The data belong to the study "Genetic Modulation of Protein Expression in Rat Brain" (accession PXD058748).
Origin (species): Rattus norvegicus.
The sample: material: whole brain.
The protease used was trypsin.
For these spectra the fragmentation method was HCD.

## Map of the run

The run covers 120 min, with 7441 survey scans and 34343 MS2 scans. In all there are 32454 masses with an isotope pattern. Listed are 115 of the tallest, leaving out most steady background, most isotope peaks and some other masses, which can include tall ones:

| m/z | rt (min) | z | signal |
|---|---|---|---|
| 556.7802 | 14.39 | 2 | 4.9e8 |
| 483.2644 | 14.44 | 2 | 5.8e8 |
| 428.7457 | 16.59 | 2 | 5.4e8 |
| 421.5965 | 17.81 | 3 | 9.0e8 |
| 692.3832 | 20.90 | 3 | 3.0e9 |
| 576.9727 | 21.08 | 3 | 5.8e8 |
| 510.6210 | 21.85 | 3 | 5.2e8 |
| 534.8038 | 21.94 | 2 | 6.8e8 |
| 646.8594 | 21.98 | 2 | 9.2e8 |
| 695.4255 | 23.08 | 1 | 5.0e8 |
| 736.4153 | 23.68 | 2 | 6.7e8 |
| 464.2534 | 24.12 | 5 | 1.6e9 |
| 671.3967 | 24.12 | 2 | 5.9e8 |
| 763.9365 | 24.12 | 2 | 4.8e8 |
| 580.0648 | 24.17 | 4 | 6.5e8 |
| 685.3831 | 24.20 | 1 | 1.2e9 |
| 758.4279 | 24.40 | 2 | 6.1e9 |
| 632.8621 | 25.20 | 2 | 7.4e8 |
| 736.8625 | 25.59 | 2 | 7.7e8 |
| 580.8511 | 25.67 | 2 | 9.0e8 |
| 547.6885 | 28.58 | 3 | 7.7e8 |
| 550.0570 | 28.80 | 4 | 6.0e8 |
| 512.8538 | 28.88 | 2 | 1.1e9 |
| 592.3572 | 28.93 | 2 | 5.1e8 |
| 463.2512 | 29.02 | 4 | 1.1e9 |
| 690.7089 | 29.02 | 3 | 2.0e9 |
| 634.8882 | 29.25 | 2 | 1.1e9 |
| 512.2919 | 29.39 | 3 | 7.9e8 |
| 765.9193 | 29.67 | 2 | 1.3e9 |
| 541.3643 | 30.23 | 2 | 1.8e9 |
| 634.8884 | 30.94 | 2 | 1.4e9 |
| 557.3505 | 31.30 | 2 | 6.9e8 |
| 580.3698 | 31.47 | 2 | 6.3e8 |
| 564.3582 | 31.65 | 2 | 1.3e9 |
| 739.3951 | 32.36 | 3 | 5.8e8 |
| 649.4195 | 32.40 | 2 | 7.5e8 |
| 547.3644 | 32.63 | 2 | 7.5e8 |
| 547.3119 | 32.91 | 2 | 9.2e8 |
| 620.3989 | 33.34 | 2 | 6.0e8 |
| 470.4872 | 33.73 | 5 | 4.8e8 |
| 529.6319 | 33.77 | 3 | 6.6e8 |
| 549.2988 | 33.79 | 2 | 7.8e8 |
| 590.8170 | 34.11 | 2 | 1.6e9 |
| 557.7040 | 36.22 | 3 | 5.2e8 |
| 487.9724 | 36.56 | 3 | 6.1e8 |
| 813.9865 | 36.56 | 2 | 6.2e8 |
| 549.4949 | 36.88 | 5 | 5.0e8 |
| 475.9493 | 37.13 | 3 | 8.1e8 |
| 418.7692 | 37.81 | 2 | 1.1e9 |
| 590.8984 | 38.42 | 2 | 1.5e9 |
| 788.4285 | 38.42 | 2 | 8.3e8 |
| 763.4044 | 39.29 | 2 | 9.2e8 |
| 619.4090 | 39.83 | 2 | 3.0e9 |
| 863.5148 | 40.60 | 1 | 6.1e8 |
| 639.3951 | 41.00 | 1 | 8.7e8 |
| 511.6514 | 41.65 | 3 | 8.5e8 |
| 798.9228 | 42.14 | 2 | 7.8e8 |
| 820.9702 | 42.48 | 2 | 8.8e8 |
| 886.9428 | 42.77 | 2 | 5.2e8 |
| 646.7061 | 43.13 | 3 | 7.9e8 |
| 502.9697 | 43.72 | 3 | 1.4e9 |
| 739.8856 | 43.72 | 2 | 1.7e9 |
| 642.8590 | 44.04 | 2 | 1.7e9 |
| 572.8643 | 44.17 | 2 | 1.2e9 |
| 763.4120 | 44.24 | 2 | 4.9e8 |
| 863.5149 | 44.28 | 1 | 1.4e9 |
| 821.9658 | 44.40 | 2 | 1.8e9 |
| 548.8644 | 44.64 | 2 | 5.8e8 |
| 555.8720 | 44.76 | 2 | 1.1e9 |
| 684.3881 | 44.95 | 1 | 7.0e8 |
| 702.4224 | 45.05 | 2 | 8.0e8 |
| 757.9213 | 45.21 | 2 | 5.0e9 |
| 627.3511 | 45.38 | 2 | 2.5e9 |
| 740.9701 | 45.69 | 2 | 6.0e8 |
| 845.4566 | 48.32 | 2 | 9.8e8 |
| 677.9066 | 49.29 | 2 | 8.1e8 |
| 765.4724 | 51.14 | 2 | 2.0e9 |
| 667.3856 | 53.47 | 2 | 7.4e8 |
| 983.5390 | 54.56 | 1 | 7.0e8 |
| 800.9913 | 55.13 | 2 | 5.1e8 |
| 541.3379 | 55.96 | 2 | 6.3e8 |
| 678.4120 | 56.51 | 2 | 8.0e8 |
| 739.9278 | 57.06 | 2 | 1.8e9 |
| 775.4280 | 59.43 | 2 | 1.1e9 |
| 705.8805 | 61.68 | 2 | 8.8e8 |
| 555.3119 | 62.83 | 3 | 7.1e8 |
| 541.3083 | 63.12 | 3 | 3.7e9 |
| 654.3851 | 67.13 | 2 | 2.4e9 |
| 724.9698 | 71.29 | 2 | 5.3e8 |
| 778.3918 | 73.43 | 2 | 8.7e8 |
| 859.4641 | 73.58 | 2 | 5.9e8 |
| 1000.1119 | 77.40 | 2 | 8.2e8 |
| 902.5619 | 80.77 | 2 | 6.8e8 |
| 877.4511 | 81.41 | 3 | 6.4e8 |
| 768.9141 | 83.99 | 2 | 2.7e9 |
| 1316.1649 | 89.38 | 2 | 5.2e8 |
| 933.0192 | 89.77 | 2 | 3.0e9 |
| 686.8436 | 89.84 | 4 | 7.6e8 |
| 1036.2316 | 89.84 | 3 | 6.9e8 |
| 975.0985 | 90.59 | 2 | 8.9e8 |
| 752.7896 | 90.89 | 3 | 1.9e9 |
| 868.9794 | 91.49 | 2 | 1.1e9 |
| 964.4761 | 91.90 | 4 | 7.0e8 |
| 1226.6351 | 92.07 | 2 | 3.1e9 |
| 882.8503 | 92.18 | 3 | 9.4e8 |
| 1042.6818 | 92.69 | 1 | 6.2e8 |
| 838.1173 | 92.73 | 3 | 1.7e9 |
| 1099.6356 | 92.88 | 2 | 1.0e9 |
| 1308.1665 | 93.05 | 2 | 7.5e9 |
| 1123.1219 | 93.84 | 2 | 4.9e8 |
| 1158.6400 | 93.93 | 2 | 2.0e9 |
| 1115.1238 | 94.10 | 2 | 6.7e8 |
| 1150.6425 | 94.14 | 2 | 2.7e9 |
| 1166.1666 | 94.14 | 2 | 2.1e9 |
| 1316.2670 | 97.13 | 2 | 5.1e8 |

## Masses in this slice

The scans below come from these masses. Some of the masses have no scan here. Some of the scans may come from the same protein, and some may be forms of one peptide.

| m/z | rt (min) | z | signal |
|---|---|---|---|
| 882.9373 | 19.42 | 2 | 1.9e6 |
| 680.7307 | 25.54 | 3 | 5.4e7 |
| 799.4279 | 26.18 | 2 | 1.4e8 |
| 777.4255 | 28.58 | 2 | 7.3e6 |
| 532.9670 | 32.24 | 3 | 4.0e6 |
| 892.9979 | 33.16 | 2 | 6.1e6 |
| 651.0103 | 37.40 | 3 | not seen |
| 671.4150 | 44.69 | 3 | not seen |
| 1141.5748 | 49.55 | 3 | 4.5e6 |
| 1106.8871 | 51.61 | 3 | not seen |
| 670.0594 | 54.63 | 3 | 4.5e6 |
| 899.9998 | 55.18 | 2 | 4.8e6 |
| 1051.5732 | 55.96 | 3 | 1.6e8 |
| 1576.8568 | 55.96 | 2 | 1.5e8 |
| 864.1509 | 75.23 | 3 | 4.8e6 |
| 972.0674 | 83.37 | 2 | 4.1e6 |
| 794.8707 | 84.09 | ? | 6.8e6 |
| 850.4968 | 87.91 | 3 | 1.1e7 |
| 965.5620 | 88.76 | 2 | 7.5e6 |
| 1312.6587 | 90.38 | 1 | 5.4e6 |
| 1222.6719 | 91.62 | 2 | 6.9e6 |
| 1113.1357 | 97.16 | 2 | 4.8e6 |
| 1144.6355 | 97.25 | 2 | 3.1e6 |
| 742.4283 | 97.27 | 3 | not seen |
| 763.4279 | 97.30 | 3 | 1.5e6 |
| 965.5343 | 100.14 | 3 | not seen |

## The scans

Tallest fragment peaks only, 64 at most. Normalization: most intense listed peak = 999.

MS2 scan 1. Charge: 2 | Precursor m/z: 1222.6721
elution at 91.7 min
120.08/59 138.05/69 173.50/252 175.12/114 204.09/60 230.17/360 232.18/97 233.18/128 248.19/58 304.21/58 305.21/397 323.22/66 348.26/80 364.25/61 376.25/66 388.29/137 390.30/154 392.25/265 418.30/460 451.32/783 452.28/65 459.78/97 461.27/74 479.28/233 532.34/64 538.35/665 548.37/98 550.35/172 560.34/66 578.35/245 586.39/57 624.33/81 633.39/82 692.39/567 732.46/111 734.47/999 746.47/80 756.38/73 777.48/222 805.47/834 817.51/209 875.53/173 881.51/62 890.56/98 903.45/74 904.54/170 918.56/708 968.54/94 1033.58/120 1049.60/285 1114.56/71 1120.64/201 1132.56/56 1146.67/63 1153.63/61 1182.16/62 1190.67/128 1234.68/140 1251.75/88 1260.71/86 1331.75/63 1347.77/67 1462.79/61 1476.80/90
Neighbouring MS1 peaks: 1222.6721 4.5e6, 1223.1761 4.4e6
Matched peaks: y1 451.32, y2 538.35, y4 734.47, y5 881.51, y6 968.54, b1 392.25, b2 479.28, b3 578.35, b4 692.39, b5 805.47, b6 918.56, b7 1049.60, b8 1120.64, b9 1234.68, b10 1347.77, b11 1476.80, y5-CH4SO 817.51, y6-CH4SO 904.54, y7-CH4SO 1033.58, y8-CH4SO 1146.67, y9-CH4SO 1260.71, y10-CH4SO 1331.75, y11-CH4SO 1462.79, b2-H2O 461.27, b3-H2O 560.34, a1 364.25, a3 550.35, a5 777.48, a6 890.56, precursor-CH4SO^2 1190.67, intact tag 305.21
Proposed sequence: [+304.2071]-SSVNLLMANLESM[+15.9949]PVSK[+304.2071], 0.99

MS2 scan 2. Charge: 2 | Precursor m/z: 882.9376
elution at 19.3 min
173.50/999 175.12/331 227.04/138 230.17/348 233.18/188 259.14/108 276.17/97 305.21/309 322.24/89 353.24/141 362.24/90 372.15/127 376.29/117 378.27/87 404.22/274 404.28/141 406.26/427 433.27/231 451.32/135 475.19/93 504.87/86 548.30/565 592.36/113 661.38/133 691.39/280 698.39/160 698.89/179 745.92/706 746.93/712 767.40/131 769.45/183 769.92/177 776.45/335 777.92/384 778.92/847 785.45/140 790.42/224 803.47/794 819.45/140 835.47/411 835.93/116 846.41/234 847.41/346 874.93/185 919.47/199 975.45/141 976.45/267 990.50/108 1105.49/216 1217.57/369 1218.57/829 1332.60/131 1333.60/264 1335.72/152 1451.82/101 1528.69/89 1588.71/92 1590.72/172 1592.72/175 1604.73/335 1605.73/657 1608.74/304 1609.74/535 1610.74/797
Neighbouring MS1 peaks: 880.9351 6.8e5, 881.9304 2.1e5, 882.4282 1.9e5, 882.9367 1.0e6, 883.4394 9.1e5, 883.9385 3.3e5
Matched peaks: y1 175.12, y2 276.17, y3 404.22, y7 846.41, y8 975.45, y10 1217.57, y11 1332.60, b1 433.27, b2 548.30, b3 661.38, b4 790.42, b5 919.47, b6 990.50, y2-NH3 259.14, intact tag 305.21
Proposed sequence: [+304.2071]-QDLEEAQNEQTR, 0.99

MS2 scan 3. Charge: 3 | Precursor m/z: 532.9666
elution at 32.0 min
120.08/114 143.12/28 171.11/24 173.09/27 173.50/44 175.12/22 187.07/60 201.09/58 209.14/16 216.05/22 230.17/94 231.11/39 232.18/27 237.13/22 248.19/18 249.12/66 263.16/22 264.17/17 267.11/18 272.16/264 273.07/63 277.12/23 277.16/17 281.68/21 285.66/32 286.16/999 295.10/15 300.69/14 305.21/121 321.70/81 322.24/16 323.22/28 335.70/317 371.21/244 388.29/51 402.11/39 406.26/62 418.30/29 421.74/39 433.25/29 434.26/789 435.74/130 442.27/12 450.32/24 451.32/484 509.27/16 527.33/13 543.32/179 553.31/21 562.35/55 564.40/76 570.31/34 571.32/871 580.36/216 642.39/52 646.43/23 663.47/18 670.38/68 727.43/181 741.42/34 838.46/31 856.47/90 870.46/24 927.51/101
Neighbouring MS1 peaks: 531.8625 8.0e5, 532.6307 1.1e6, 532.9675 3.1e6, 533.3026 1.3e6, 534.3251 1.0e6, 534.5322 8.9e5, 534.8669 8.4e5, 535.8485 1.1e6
Matched peaks: y1 451.32, y2 580.36, y3 727.43, y4 856.47, y5 927.51, b1 434.26, b2 571.32, b2^2 286.16, b3 670.38, b3^2 335.70, b4 741.42, b4^2 371.21, b5 870.46, b5^2 435.74, b6^2 509.27, y2-H2O 562.35, y2-H2O^2 281.68, y4-H2O 838.46, b2-H2O 553.31, b2-H2O^2 277.16, a1 406.26, a2 543.32, a3 642.39, internal VA-CO 143.12, internal VA 171.11, internal AE-CO 173.09, internal AE 201.09, internal HV-CO 209.14, internal HV 237.13, internal EF-CO 249.12, internal EF 277.12, immonium F 120.08, intact tag 305.21
Proposed sequence: [+304.2071]-EHVAEFEK[+304.2071], 0.99

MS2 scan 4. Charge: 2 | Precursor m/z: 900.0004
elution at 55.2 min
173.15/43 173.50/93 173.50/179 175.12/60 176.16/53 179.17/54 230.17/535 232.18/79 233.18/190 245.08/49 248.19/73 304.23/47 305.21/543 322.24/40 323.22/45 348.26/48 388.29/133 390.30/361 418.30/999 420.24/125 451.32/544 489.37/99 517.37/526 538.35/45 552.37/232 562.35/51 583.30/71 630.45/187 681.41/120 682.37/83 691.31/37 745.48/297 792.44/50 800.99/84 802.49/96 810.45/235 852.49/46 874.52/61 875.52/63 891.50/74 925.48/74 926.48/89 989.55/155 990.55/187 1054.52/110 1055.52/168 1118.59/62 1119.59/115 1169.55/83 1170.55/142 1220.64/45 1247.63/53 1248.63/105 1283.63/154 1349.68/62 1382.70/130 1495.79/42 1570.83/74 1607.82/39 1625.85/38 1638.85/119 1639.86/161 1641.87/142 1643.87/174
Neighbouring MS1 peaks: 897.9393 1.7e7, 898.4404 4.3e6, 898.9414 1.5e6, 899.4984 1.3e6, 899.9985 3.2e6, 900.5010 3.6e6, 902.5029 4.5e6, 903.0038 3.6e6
Matched peaks: y1 451.32, y2 552.37, y3 681.41, y4 810.45, y5 925.48, y6 1054.52, y7 1169.55, b1 418.30, b2 517.37, b3 630.45, b4 745.48, b5 874.52, b6 989.55, b7 1118.59, b8 1247.63, y4-H2O 792.44, a1 390.30, a2 489.37, internal DE 245.08, intact tag 305.21, b5 isotope 875.52, b6 isotope 990.55
Proposed sequence: [+304.2071]-LVLDEDEETK[+304.2071], 0.99

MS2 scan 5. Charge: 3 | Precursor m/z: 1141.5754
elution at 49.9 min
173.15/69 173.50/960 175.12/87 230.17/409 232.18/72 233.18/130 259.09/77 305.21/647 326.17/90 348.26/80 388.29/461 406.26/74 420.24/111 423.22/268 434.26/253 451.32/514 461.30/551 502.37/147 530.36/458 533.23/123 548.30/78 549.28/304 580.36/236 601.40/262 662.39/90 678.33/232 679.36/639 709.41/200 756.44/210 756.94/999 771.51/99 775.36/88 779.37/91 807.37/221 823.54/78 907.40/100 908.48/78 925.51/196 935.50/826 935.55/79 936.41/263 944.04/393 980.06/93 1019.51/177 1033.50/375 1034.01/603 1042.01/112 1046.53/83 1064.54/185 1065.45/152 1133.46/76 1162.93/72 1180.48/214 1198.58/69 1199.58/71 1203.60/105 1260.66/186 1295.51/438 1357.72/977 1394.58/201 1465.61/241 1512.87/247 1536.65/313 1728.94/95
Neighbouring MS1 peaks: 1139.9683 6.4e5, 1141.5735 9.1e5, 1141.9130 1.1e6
Matched peaks: y1 451.32, y2 580.36, y3 709.41, y5 935.50, y6 1064.54, y8 1260.66, y9 1357.72, y9^2 679.36, y11^2 944.04, b1 434.26, b2 549.28, b3 678.33, b4 807.37, b5 936.41, b6 1065.45, b7 1180.48, b8 1295.51, b9 1394.58, b10 1465.61, b11 1536.65, b13^2 1033.50, y6-H2O 1046.53, a1 406.26, a4 779.37, internal EE 259.09, internal PVE 326.17, internal PPVE 423.22, internal PK[+304.2071]-CO 502.37, internal PK[+304.2071] 530.36, internal APK[+304.2071] 601.40, internal PK[+304.2071]PPV 823.54, intact tag 305.21, b13^2 isotope 1034.01
Proposed sequence: [+304.2071]-EDEEEEDDVAAPK[+304.2071]PPVEPEEEK[+304.2071], 0.99

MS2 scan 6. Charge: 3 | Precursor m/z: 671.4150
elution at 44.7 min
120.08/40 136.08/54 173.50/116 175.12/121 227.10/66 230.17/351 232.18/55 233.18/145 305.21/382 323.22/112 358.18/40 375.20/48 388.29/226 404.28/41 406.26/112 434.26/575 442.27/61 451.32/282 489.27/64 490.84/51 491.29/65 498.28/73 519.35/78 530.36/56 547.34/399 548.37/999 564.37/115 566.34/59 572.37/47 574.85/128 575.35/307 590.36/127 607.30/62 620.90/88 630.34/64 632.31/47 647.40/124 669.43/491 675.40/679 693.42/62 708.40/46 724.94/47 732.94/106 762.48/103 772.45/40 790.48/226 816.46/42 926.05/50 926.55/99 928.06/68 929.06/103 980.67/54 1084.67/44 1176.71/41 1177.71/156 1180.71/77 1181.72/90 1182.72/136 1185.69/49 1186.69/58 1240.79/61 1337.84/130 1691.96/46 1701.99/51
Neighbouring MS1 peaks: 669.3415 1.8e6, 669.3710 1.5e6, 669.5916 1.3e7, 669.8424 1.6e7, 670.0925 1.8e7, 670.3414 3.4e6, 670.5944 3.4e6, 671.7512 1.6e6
Matched peaks: y1 451.32, y2 548.37, y3 980.67, y3^2 490.84, y4^2 572.37, y5 1240.79, y5^2 620.90, y6 1337.84, y6^2 669.43, b1 434.26, b2 547.34, b3 675.40, b4 772.45, b7^2 732.94, y2-H2O 530.36, y7-NH3^2 724.94, a1 406.26, a2 519.35, a3 647.40, internal PPY 358.18, internal PYK[+304.2071] 693.42, internal PPYK[+304.2071] 790.48, immonium Y 136.08, intact tag 305.21
Proposed sequence: [+304.2071]-EIQPPYK[+304.2071]PK[+304.2071], 0.99

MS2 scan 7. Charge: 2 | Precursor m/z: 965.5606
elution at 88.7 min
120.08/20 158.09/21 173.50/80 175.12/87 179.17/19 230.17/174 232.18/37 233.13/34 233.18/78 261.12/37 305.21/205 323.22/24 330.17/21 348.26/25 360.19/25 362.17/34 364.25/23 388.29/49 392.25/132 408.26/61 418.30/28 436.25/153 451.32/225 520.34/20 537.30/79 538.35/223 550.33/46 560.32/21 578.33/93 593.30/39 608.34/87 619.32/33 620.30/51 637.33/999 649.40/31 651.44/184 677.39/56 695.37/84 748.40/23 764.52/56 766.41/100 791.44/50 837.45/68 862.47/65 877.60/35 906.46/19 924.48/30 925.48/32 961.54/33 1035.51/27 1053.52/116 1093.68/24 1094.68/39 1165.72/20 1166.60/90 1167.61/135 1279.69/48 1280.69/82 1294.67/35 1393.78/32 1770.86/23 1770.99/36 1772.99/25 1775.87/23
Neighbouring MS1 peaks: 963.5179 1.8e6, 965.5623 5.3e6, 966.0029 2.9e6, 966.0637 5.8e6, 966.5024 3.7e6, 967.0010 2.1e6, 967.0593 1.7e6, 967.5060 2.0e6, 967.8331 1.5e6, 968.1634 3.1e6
Matched peaks: y1 451.32, y2 538.35, y3 651.44, y4 764.52, y5 877.60, y7 1093.68, b1 436.25, b2 537.30, b3 608.34, b4 695.37, b5 766.41, b6 837.45, b7 924.48, b8 1053.52, b9 1166.60, b10 1279.69, y2-H2O 520.34, b5-H2O 748.40, b7-H2O 906.46, b8-H2O 1035.51, a1 408.26, internal SEL 330.17, intact tag 305.21, b7 isotope 925.48
Proposed sequence: [+304.2071]-MTASAASELILSK[+304.2071], 0.99
Further peaks fit a co-eluting peptide: [+304.2071]-SWVNAVAFDPYTTR (2+), giving y1 175.12, b2 578.33, y5 637.33, b3 677.39, b4 791.44, b5 862.47, b6 961.54, b9 1294.67

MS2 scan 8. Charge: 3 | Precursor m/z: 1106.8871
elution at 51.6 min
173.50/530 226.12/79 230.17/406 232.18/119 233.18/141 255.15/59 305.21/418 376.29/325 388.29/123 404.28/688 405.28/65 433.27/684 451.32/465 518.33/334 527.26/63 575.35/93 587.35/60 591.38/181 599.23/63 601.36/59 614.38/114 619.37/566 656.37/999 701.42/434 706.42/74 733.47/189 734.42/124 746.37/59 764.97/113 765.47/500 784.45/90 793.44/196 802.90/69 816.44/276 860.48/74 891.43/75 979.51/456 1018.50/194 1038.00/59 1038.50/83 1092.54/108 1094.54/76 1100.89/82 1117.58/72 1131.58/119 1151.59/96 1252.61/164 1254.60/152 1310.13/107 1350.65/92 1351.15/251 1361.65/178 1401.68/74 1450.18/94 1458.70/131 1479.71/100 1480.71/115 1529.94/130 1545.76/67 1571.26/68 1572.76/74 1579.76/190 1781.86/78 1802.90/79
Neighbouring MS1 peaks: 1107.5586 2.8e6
Matched peaks: y1 451.32, y2 614.38, y3 701.42, y4 816.44, y6 1018.50, y7 1131.58, y15^2 979.51, y22^2 1350.65, b1 404.28, b2 518.33, b3 619.37, b6 860.48, b8 1117.58, b10 1361.65, b12^2 802.90, b17^2 1038.00, b18^2 1094.54, y17-H2O^2 1092.54, b3-H2O 601.36, a1 376.29, a3 591.38, precursor-H2O^3 1100.89, intact tag 305.21, b17^2 isotope 1038.50, y22^2 isotope 1351.15
Proposed sequence: [+304.2071]-VNTPGSQEEDSRPSSAQLLSDDSYK[+304.2071], 0.99
Further peaks fit a co-eluting peptide: [+304.2071]-QPGFPQPSPSDDPSLSPR (2+), giving b3 587.35, y6 656.37, b4 734.42, y12 1254.60, y14 1479.71

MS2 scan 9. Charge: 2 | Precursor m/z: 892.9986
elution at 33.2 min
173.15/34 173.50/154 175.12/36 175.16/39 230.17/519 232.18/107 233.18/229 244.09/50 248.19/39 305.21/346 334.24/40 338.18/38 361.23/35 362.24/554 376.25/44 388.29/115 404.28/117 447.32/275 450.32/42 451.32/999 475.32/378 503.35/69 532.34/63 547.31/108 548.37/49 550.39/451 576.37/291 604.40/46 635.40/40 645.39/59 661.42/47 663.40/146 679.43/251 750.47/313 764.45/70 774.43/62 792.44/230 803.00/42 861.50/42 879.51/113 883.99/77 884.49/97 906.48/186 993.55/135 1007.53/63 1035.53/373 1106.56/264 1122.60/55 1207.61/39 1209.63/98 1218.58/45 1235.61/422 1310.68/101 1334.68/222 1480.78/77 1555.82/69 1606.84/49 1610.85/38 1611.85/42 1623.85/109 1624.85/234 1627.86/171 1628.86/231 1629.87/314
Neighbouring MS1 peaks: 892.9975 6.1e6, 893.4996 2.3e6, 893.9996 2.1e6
Matched peaks: y1 451.32, y2 550.39, y3 679.43, y4 750.47, y5 879.51, y6 993.55, y7 1122.60, y8 1209.63, y9 1310.68, b1 362.24, b2 475.32, b3 576.37, b4 663.40, b5 792.44, b6 906.48, b7 1035.53, b8 1106.56, b9 1235.61, b10 1334.68, y3-H2O 661.42, y5-H2O 861.50, b4-H2O 645.39, b5-H2O 774.43, b9-NH3 1218.58, a1 334.24, a2 447.32, a3 548.37, a4 635.40, a5 764.45, a7 1007.53, a9 1207.61, precursor-H2O^2 883.99, precursor-NH3^2 884.49, internal EN 244.09, intact tag 305.21
Proposed sequence: [+304.2071]-GITSENEAEVK[+304.2071], 0.99

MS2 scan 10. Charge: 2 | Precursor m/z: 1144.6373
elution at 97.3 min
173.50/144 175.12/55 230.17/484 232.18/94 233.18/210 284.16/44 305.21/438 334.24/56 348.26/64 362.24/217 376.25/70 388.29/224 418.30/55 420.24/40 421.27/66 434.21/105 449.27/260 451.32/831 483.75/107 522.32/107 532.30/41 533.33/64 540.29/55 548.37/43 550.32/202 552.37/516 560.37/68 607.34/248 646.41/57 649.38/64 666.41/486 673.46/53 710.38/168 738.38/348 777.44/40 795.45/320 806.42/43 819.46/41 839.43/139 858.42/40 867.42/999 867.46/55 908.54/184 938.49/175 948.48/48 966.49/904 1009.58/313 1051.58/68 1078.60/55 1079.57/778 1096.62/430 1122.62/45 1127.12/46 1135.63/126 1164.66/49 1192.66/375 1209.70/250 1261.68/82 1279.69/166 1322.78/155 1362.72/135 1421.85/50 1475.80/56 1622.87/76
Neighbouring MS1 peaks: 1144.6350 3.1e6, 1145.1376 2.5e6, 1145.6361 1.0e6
Matched peaks: y1 451.32, y2 552.37, y3 666.41, y4 795.45, y5 908.54, y6 1009.58, y7 1096.62, y8 1209.70, y9 1322.78, y10 1421.85, b1 362.24, b2 449.27, b3 550.32, b4 607.34, b5 738.38, b6 867.42, b7 966.49, b8 1079.57, b9 1192.66, b10 1279.69, b13 1622.87, y3-NH3 649.38, y4-H2O 777.44, y7-H2O 1078.60, b3-H2O 532.30, b7-H2O 948.48, b10-H2O 1261.68, b11-H2O 1362.72, b12-H2O 1475.80, a1 334.24, a2 421.27, a3 522.32, a5 710.38, a6 839.43, a7 938.49, a8 1051.58, a9 1164.66, precursor-H2O^2 1135.63, intact tag 305.21
Proposed sequence: [+304.2071]-GSTGMEVLLSTLENTK[+304.2071], 0.99

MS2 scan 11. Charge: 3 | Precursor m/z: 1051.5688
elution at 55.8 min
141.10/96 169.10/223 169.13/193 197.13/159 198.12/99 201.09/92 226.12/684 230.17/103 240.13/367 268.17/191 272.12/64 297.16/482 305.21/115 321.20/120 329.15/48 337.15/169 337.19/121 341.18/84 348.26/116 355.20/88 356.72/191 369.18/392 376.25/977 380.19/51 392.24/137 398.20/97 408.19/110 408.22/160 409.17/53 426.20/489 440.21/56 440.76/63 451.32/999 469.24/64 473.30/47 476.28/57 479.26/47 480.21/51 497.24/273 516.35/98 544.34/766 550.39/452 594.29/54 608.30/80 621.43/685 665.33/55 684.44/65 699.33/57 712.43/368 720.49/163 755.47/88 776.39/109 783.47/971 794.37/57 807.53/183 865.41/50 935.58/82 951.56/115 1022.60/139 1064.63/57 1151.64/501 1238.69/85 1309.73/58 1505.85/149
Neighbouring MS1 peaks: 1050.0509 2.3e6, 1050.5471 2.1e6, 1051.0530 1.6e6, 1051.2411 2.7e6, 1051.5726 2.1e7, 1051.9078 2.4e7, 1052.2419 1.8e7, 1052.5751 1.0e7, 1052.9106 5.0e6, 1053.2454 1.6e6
Matched peaks: y1 451.32, y2 550.39, y3 621.43, y4 720.49, y5 807.53, y6 935.58, y7 1064.63, y9 1238.69, y10 1309.73, y12 1505.85, b1 376.25, b2 473.30, b3 544.34, b5 712.43, b6 783.47, b8 951.56, b9 1022.60, b10 1151.64, a1 348.26, a3 516.35, a5 684.44, a6 755.47, internal PA-CO 141.10, internal PA 169.10, internal PV-CO 169.13, internal PV 197.13, internal PQ-CO 198.12, internal AE 201.09, internal PQ 226.12, internal APA 240.13, internal APV 268.17, internal AAE 272.12, internal PQA 297.16, internal QAE 329.15, internal PAPA 337.19, internal PVAS 355.20, internal PAAE 369.18, internal PAPAA 408.22, internal AEPQ 426.20, internal PAAPAA 479.26, internal PQAEA 497.24, internal PAAEPQ 594.29, intact tag 305.21
Proposed sequence: [+304.2071]-APAPAAPAAEPQAEAPVASSEQSVAVK[+304.2071], 0.99

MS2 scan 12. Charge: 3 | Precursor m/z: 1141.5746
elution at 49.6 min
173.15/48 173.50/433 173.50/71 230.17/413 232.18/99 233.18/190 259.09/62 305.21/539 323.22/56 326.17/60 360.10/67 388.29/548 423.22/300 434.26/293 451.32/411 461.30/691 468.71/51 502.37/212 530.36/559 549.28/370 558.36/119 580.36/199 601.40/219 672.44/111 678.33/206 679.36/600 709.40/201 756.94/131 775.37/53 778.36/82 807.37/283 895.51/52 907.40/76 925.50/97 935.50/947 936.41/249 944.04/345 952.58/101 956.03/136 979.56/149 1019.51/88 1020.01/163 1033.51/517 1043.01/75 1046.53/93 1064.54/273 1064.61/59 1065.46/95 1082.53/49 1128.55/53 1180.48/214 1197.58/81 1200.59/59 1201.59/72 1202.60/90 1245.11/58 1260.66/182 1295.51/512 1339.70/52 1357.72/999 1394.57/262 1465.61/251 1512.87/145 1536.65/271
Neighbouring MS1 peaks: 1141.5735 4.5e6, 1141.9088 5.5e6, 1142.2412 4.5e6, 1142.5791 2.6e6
The same precursor as scan 5 and at about the same time. The peaks in common include that scan's y2, y3, y5, y6, y8, y9, y9^2 and y11^2.
Matched peaks: y1 451.32, y2 580.36, y3 709.40, y5 935.50, y6 1064.54, y8 1260.66, y9 1357.72, y9^2 679.36, y10^2 895.51, y11^2 944.04, y12^2 979.56, y14^2 1064.61, b1 434.26, b2 549.28, b3 678.33, b4 807.37, b5 936.41, b6 1065.46, b7 1180.48, b8 1295.51, b9 1394.57, b10 1465.61, b11 1536.65, b13^2 1033.51, y6-H2O 1046.53, y9-H2O 1339.70, internal EE 259.09, internal PVE 326.17, internal EDD 360.10, internal PPVE 423.22, internal PK[+304.2071]-CO 502.37, internal PK[+304.2071] 530.36, internal APK[+304.2071] 601.40, internal AAPK[+304.2071] 672.44, internal PK[+304.2071]PPVE 952.58, intact tag 305.21
Proposed sequence: [+304.2071]-EDEEEEDDVAAPK[+304.2071]PPVEPEEEK[+304.2071], 0.99

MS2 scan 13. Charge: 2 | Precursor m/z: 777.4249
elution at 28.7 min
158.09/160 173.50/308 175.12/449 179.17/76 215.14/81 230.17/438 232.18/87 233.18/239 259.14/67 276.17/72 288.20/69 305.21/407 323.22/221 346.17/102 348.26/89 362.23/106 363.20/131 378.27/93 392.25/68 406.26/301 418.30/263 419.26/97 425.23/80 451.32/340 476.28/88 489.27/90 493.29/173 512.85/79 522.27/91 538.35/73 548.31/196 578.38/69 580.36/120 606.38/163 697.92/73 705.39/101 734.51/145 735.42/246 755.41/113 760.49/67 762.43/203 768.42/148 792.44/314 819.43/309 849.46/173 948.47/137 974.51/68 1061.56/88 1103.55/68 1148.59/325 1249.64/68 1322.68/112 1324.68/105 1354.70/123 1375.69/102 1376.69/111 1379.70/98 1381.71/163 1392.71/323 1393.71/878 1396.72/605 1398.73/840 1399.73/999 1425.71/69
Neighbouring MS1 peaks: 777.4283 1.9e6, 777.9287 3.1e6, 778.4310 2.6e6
Matched peaks: y1 175.12, y2 276.17, y3 363.20, y4 476.28, y6 705.39, y7 819.43, y8 948.47, y9 1061.56, y10 1148.59, b1 406.26, b2 493.29, b3 606.38, b4 735.42, b5 849.46, y1-NH3 158.09, y2-NH3 259.14, y3-NH3 346.17, a1 378.27, a3 578.38, precursor-H2O^2 768.42, intact tag 305.21
Proposed sequence: [+304.2071]-TSLENQTLSTR, 0.99

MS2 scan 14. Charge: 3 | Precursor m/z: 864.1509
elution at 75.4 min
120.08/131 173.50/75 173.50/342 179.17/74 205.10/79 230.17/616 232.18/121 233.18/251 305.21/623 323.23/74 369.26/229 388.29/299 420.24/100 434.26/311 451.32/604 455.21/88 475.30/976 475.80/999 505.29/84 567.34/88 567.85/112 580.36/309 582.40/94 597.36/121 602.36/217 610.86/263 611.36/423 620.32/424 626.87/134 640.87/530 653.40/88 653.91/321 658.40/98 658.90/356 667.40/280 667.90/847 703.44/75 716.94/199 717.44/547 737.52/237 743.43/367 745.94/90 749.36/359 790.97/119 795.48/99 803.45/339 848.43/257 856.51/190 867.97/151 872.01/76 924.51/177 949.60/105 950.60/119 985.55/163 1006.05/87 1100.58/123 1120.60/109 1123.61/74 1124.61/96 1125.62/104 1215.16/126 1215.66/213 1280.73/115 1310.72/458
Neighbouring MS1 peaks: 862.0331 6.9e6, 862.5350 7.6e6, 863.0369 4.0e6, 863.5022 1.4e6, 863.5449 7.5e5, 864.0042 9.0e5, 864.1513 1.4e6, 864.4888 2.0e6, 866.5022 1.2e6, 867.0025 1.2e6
Matched peaks: y1 451.32, y2 580.36, y3 743.43, y4 856.51, y5 985.55, y6 1100.58, y8 1310.72, y9^2 872.01, b1 434.26, b2 505.29, b3 620.32, b4 749.36, b5 848.43, b6 1280.73, b6^2 640.87, b8^2 745.94, b9^2 803.45, b10^2 867.97, b11^2 924.51, b12^2 1006.05, y4-NH3^2 420.24, internal PLDE 455.21, intact tag 305.21
Proposed sequence: [+304.2071]-EADEVK[+304.2071]PLDELYEK[+304.2071], 0.99

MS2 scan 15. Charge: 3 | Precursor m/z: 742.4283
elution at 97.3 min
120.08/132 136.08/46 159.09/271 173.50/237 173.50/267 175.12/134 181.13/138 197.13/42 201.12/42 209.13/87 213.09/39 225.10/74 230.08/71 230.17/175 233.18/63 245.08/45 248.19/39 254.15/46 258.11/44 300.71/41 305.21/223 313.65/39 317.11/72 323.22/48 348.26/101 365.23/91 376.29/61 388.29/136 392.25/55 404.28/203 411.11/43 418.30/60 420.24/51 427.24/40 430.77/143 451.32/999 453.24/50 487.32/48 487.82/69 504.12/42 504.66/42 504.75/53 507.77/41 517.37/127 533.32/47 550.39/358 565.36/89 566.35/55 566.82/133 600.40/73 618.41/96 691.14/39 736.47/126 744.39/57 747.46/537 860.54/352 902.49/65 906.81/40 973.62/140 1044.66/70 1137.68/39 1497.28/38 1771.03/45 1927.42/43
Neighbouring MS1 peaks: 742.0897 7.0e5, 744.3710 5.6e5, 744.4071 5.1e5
Matched peaks: y1 451.32, y2 550.39, y3 736.47, b1 404.28, b2 517.37, b3 618.41, b4 747.46, b5 860.54, b6 973.62, b7 1044.66, y13-H2O^2 902.49, b3-H2O 600.40, a1 376.29, internal ND 230.08, internal DE 245.08, internal SND 317.11, immonium W 159.09, intact tag 305.21
Proposed sequence: [+304.2071]-VLTELLASNDEWVK[+304.2071], 0.99

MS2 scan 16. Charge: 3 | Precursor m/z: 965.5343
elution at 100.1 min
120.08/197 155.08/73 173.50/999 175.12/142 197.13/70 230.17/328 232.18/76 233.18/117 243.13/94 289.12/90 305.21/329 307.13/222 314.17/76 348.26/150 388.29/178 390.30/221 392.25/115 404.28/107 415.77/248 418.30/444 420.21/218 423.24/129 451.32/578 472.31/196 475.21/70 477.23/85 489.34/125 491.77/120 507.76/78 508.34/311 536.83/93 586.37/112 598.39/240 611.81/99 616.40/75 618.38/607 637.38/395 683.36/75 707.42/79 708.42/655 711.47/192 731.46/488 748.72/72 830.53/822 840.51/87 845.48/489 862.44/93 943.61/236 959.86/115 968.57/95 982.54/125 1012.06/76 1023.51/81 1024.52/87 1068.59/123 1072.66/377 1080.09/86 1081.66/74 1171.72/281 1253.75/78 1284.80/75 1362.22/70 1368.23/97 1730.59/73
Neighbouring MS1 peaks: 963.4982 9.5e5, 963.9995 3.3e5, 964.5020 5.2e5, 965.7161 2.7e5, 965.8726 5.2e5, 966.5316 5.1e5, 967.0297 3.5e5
Matched peaks: y1 451.32, y2 508.34, y3 637.38, y4 708.42, y5 845.48, y5^2 423.24, y6 982.54, y6^2 491.77, y12^2 862.44, b1 418.30, b2 489.34, b3 618.38, b4 731.46, b5 830.53, b6 943.61, b7 1072.66, b8 1171.72, b9 1284.80, y8-H2O^2 611.81, y15-NH3^2 1024.52, a1 390.30, precursor-NH3^3 959.86, internal EL 243.13, internal AEL 314.17, internal EHHA 475.21, intact tag 305.21
Proposed sequence: [+304.2071]-LAELVIEVLQQNEEHHAEGK[+304.2071], 0.99

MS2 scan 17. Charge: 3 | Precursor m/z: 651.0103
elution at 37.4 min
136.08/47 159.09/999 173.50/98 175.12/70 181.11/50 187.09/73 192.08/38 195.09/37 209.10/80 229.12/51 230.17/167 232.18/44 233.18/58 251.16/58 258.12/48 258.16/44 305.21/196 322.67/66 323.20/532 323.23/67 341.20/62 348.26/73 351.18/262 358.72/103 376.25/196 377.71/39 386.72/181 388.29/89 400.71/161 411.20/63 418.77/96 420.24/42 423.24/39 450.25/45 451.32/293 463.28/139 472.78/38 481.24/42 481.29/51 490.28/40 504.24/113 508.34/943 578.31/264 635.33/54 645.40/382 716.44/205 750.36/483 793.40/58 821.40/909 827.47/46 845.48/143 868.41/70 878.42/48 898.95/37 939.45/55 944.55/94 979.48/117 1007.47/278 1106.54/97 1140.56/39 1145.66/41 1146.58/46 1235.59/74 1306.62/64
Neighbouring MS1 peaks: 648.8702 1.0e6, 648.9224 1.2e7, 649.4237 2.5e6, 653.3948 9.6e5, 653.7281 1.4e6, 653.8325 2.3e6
Matched peaks: y1 451.32, y2 508.34, y3 645.40, y3^2 323.20, y4 716.44, y4^2 358.72, y5 845.48, y5^2 423.24, y6 944.55, y6^2 472.78, b1 376.25, b2 463.28, b12^2 750.36, y5-H2O 827.47, a1 348.26, internal AH-CO 181.11, internal HG 195.09, internal AH 209.10, internal VE 229.12, internal AW 258.12, immonium W 159.09, intact tag 305.21
Proposed sequence: [+304.2071]-ASNGDAWVEAHGK[+304.2071] isolated at M+1, 0.80 or something else, 0.20

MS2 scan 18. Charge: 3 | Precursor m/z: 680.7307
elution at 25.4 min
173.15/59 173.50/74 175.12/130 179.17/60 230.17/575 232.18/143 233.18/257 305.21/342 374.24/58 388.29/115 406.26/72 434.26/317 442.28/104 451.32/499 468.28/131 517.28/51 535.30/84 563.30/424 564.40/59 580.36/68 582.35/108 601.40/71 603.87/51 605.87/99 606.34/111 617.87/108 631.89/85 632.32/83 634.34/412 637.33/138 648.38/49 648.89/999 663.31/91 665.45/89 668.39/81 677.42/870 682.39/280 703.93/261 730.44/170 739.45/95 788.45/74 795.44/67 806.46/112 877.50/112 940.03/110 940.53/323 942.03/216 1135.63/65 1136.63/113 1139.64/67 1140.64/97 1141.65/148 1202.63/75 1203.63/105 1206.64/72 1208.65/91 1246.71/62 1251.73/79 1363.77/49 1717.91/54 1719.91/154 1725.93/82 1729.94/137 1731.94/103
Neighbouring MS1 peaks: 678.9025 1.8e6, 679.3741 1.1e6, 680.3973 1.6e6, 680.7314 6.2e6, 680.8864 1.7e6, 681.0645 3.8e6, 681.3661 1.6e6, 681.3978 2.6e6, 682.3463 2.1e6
Matched peaks: y1 451.32, y2 580.36, y3 677.42, y4 806.46, y5 877.50, y7^2 703.93, y8^2 739.45, b1 434.26, b2 563.30, b3 634.34, b5^2 582.35, b6^2 617.87, b7 1363.77, b7^2 682.39, b9^2 795.44, y4-H2O 788.45, y8-H2O^2 730.44, a1 406.26, a2 535.30, a3 606.34, internal APK[+304.2071] 601.40, intact tag 305.21
Proposed sequence: [+304.2071]-EEAPK[+304.2071]AEPEK[+304.2071], 0.99

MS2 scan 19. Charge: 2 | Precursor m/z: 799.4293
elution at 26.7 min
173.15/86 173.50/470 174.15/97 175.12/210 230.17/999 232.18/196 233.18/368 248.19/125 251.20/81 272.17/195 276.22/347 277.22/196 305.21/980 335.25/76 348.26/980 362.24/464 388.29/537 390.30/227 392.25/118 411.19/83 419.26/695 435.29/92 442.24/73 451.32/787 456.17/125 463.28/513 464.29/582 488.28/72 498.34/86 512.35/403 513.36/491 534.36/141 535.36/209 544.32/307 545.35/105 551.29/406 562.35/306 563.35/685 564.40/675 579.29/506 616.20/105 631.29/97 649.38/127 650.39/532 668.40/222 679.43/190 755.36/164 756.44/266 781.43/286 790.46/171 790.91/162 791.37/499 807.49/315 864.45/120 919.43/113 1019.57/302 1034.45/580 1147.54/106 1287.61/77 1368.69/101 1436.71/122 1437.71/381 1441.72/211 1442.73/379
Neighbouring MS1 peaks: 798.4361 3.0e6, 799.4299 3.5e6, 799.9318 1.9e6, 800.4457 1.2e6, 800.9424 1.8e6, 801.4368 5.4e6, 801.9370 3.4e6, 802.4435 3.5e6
Matched peaks: y1 451.32, y2 564.40, y3 679.43, y4 807.49, y6 1019.57, b1 419.26, b2 579.29, b4 791.37, b5 919.43, b6 1034.45, b7 1147.54, y4-NH3 790.46, a2 551.29, precursor-NH3^2 790.91, internal PDQD 456.17, intact tag 305.21
Proposed sequence: [+304.2071]-NC[+57.0215]PDQDLK[+304.2071], 0.99

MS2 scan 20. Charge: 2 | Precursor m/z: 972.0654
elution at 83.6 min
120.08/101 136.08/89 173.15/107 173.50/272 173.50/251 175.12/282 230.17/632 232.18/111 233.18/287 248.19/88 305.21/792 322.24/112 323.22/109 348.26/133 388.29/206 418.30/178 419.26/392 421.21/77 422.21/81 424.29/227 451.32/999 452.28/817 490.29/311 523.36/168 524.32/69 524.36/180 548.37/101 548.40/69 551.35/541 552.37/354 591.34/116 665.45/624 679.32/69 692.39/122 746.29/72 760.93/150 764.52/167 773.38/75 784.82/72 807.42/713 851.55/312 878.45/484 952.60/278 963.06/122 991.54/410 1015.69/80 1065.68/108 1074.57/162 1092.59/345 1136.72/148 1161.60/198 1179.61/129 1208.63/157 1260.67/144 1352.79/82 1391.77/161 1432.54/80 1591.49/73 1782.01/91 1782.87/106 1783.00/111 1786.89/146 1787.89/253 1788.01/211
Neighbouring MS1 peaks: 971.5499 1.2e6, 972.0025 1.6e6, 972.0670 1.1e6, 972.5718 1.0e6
Matched peaks: y1 451.32, y2 552.37, y3 665.45, y4 764.52, y5 851.55, y6 952.60, y7 1065.68, y8 1136.72, y10 1352.79, b1 419.26, b2 490.29, b3 591.34, b4 692.39, b5 807.42, b6 878.45, b7 991.54, b8 1092.59, b9 1179.61, b11 1391.77, b8-H2O 1074.57, b9-H2O 1161.60, b10-H2O 1260.67, precursor-H2O^2 963.06, intact tag 305.21
Proposed sequence: [+304.2071]-NATTDALTSVLTK[+304.2071], 0.99

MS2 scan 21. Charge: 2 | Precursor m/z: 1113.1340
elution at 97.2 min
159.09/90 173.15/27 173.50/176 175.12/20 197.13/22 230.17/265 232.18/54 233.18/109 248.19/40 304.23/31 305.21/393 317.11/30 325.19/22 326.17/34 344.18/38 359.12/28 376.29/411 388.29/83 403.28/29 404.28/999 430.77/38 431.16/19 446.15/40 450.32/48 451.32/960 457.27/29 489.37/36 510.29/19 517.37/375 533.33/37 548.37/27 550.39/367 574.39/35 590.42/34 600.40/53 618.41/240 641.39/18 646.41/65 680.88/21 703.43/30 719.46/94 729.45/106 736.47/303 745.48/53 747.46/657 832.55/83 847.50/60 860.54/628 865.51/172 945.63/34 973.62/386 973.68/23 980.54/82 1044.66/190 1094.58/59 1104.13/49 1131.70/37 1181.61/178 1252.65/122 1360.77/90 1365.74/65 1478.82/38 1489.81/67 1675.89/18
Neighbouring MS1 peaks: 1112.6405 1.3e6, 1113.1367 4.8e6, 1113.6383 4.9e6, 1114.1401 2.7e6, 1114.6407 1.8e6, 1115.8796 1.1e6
The same neutral mass as scan 15, at another charge and at about the same time. The peaks in common include scan 15's b3, b4, b5, b6, b7, y1, y2 and y3.
Matched peaks: y1 451.32, y2 550.39, y3 736.47, y4 865.51, y5 980.54, y6 1094.58, y7 1181.61, y8 1252.65, y9 1365.74, y10 1478.82, b1 404.28, b2 517.37, b3 618.41, b4 747.46, b5 860.54, b6 973.62, b7 1044.66, b8 1131.70, b10 1360.77, b11 1489.81, b12 1675.89, y4-H2O 847.50, b3-H2O 600.40, b4-H2O 729.45, a1 376.29, a2 489.37, a3 590.42, a4 719.46, a5 832.55, a6 945.63, precursor-H2O^2 1104.13, internal SND 317.11, internal LTE-H2O 326.17, internal LTE 344.18, internal NDE 359.12, internal DEW 431.16, internal SNDE 446.15, internal LTEL 457.27, immonium W 159.09, intact tag 305.21
Proposed sequence: [+304.2071]-VLTELLASNDEWVK[+304.2071], 0.99

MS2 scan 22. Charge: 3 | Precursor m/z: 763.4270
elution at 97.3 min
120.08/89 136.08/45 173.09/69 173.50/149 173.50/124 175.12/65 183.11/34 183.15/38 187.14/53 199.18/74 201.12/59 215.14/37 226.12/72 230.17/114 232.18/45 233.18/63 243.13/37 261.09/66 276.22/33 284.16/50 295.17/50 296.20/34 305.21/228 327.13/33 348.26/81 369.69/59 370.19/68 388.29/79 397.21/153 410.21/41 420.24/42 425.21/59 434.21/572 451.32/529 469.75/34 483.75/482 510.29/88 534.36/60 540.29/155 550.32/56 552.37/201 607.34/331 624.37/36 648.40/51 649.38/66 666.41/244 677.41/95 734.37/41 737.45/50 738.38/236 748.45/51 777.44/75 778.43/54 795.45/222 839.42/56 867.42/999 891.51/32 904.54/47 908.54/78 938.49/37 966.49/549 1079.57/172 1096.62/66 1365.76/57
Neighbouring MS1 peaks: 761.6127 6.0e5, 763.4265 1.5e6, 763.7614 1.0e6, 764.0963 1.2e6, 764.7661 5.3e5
The same neutral mass as scan 10, in a different charge state and at about the same time. The peaks in common include that scan's b7, b8, y1, y2, y3, y4, y5 and y7.
Matched peaks: y1 451.32, y2 552.37, y3 666.41, y4 795.45, y5 908.54, y7 1096.62, b3 550.32, b4 607.34, b5 738.38, b6 867.42, b7 966.49, b8 1079.57, y2-H2O 534.36, y3-H2O 648.40, y3-NH3 649.38, y4-H2O 777.44, y4-NH3 778.43, y5-NH3 891.51, a6 839.42, a7 938.49, internal LS-H2O 183.11, internal TL-CO 187.14, internal LS 201.12, internal TL 215.14, internal LE 243.13, internal ME 261.09, intact tag 305.21
Proposed sequence: [+304.2071]-GSTGMEVLLSTLENTK[+304.2071], 0.99

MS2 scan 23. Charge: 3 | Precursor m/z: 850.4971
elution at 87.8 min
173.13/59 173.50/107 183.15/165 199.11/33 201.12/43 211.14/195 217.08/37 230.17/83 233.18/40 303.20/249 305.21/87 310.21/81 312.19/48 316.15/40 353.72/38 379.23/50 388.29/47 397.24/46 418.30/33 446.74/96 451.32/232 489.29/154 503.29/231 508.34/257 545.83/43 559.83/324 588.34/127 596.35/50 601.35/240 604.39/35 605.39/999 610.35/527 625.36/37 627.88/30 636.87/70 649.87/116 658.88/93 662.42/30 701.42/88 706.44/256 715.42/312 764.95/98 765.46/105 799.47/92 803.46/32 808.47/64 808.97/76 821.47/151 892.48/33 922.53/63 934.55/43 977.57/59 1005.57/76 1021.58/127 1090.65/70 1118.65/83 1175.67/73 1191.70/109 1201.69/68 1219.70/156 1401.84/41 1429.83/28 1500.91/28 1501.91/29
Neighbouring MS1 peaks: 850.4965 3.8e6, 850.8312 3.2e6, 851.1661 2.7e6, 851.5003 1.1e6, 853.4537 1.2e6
Matched peaks: y1 451.32, y2 508.34, y3 605.39, y3^2 303.20, y4 706.44, y4^2 353.72, y5 821.47, y6 934.55, y7 1021.58, b5 892.48, b5^2 446.74, b6 1005.57, b6^2 503.29, b7 1118.65, b7^2 559.83, b8 1219.70, b8^2 610.35, b9^2 658.88, b10 1429.83, b10^2 715.42, b11^2 764.95, b12^2 808.47, b14^2 922.53, y5-H2O 803.46, b8-H2O 1201.69, b8-H2O^2 601.35, b9-H2O^2 649.87, b12-H2O^2 799.47, a6 977.57, a7 1090.65, a8 1191.70, a10 1401.84, internal SI-CO 173.13, internal PL-CO 183.15, internal TP 199.11, internal SI 201.12, internal PL 211.14, internal ES 217.08, internal PLV 310.21, internal LTP 312.19, internal SLD 316.15, internal PLVS 397.24, internal PLVSLD 625.36, intact tag 305.21, b11^2 isotope 765.46, b12^2 isotope 808.97
Proposed sequence: [+304.2071]-RESQSILTPLVSLDTPGK[+304.2071], 0.99

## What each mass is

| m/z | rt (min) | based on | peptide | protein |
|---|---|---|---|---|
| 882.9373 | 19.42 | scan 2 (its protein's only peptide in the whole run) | [+304.2071]-QDLEEAQNEQTR | Kif3c (rests on one peptide) |
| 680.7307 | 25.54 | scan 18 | [+304.2071]-EEAPK[+304.2071]AEPEK[+304.2071] | Basp1 |
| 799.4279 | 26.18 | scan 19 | [+304.2071]-NC[+57.0215]PDQDLK[+304.2071] | Cadps |
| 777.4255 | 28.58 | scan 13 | [+304.2071]-TSLENQTLSTR | Gcc2 |
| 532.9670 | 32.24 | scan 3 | [+304.2071]-EHVAEFEK[+304.2071] | Gcc2 |
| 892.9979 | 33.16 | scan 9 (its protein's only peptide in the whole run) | [+304.2071]-GITSENEAEVK[+304.2071] | Wfs1 (rests on one peptide) |
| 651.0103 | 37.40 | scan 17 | [+304.2071]-ASNGDAWVEAHGK[+304.2071] isolated at M+1 (uncertain) | - |
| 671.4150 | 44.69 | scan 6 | [+304.2071]-EIQPPYK[+304.2071]PK[+304.2071] | Prkcb |
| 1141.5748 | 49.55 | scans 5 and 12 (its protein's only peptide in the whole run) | [+304.2071]-EDEEEEDDVAAPK[+304.2071]PPVEPEEEK[+304.2071] | Dync1i2 (rests on one peptide) |
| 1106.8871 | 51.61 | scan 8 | [+304.2071]-VNTPGSQEEDSRPSSAQLLSDDSYK[+304.2071] | Ank3 |
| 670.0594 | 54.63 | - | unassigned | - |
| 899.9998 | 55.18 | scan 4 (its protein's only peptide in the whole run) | [+304.2071]-LVLDEDEETK[+304.2071] | Atrx (rests on one peptide) |
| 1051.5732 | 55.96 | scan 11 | [+304.2071]-APAPAAPAAEPQAEAPVASSEQSVAVK[+304.2071] | Basp1 |
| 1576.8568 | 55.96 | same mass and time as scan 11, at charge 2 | [+304.2071]-APAPAAPAAEPQAEAPVASSEQSVAVK[+304.2071] | Basp1 |
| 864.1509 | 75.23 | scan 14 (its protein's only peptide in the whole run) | [+304.2071]-EADEVK[+304.2071]PLDELYEK[+304.2071] | Scn8a (rests on one peptide) |
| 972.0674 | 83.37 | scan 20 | [+304.2071]-NATTDALTSVLTK[+304.2071] | Ank3 |
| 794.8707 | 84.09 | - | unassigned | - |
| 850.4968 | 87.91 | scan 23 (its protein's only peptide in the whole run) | [+304.2071]-RESQSILTPLVSLDTPGK[+304.2071] | Glod4 (rests on one peptide) |
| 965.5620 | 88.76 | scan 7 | [+304.2071]-MTASAASELILSK[+304.2071] | Cadps |
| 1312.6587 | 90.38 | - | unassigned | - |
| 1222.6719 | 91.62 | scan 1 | [+304.2071]-SSVNLLMANLESM[+15.9949]PVSK[+304.2071] | Cadps |
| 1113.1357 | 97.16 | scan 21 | [+304.2071]-VLTELLASNDEWVK[+304.2071] | Ank3 |
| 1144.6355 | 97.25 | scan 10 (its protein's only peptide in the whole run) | [+304.2071]-GSTGMEVLLSTLENTK[+304.2071] | Agtpbp1 (rests on one peptide) |
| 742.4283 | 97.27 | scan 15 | [+304.2071]-VLTELLASNDEWVK[+304.2071] | Ank3 |
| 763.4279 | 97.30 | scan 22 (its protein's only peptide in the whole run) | [+304.2071]-GSTGMEVLLSTLENTK[+304.2071] | Agtpbp1 (rests on one peptide) |
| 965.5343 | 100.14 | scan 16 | [+304.2071]-LAELVIEVLQQNEEHHAEGK[+304.2071] | a variant or close relative of Cadps |

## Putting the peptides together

- Scans 1, 7, 16 and 19: 4 peptides of Calcium-dependent secretion activator 1 (Cadps, Q62717) or of its close relatives.
- Scans 3 and 13: 2 peptides of GRIP and coiled-coil domain-containing protein 2 (Gcc2, D3ZZL9). These scans cover residues 712-719 and 861-871 of its 1679 residues.
- Scans 8, 15, 20 and 21: 3 peptides of Ankyrin 3 (Ank3, A0ABK0M8U1). These scans cover residues 2366-2390, 2588-2601 and 4064-4076 of its 4292 residues.
- Scans 11 and 18: 2 peptides of Brain acid soluble protein 1 (Basp1, Q05175). These scans cover residues 81-90 and 193-219 of its 220 residues.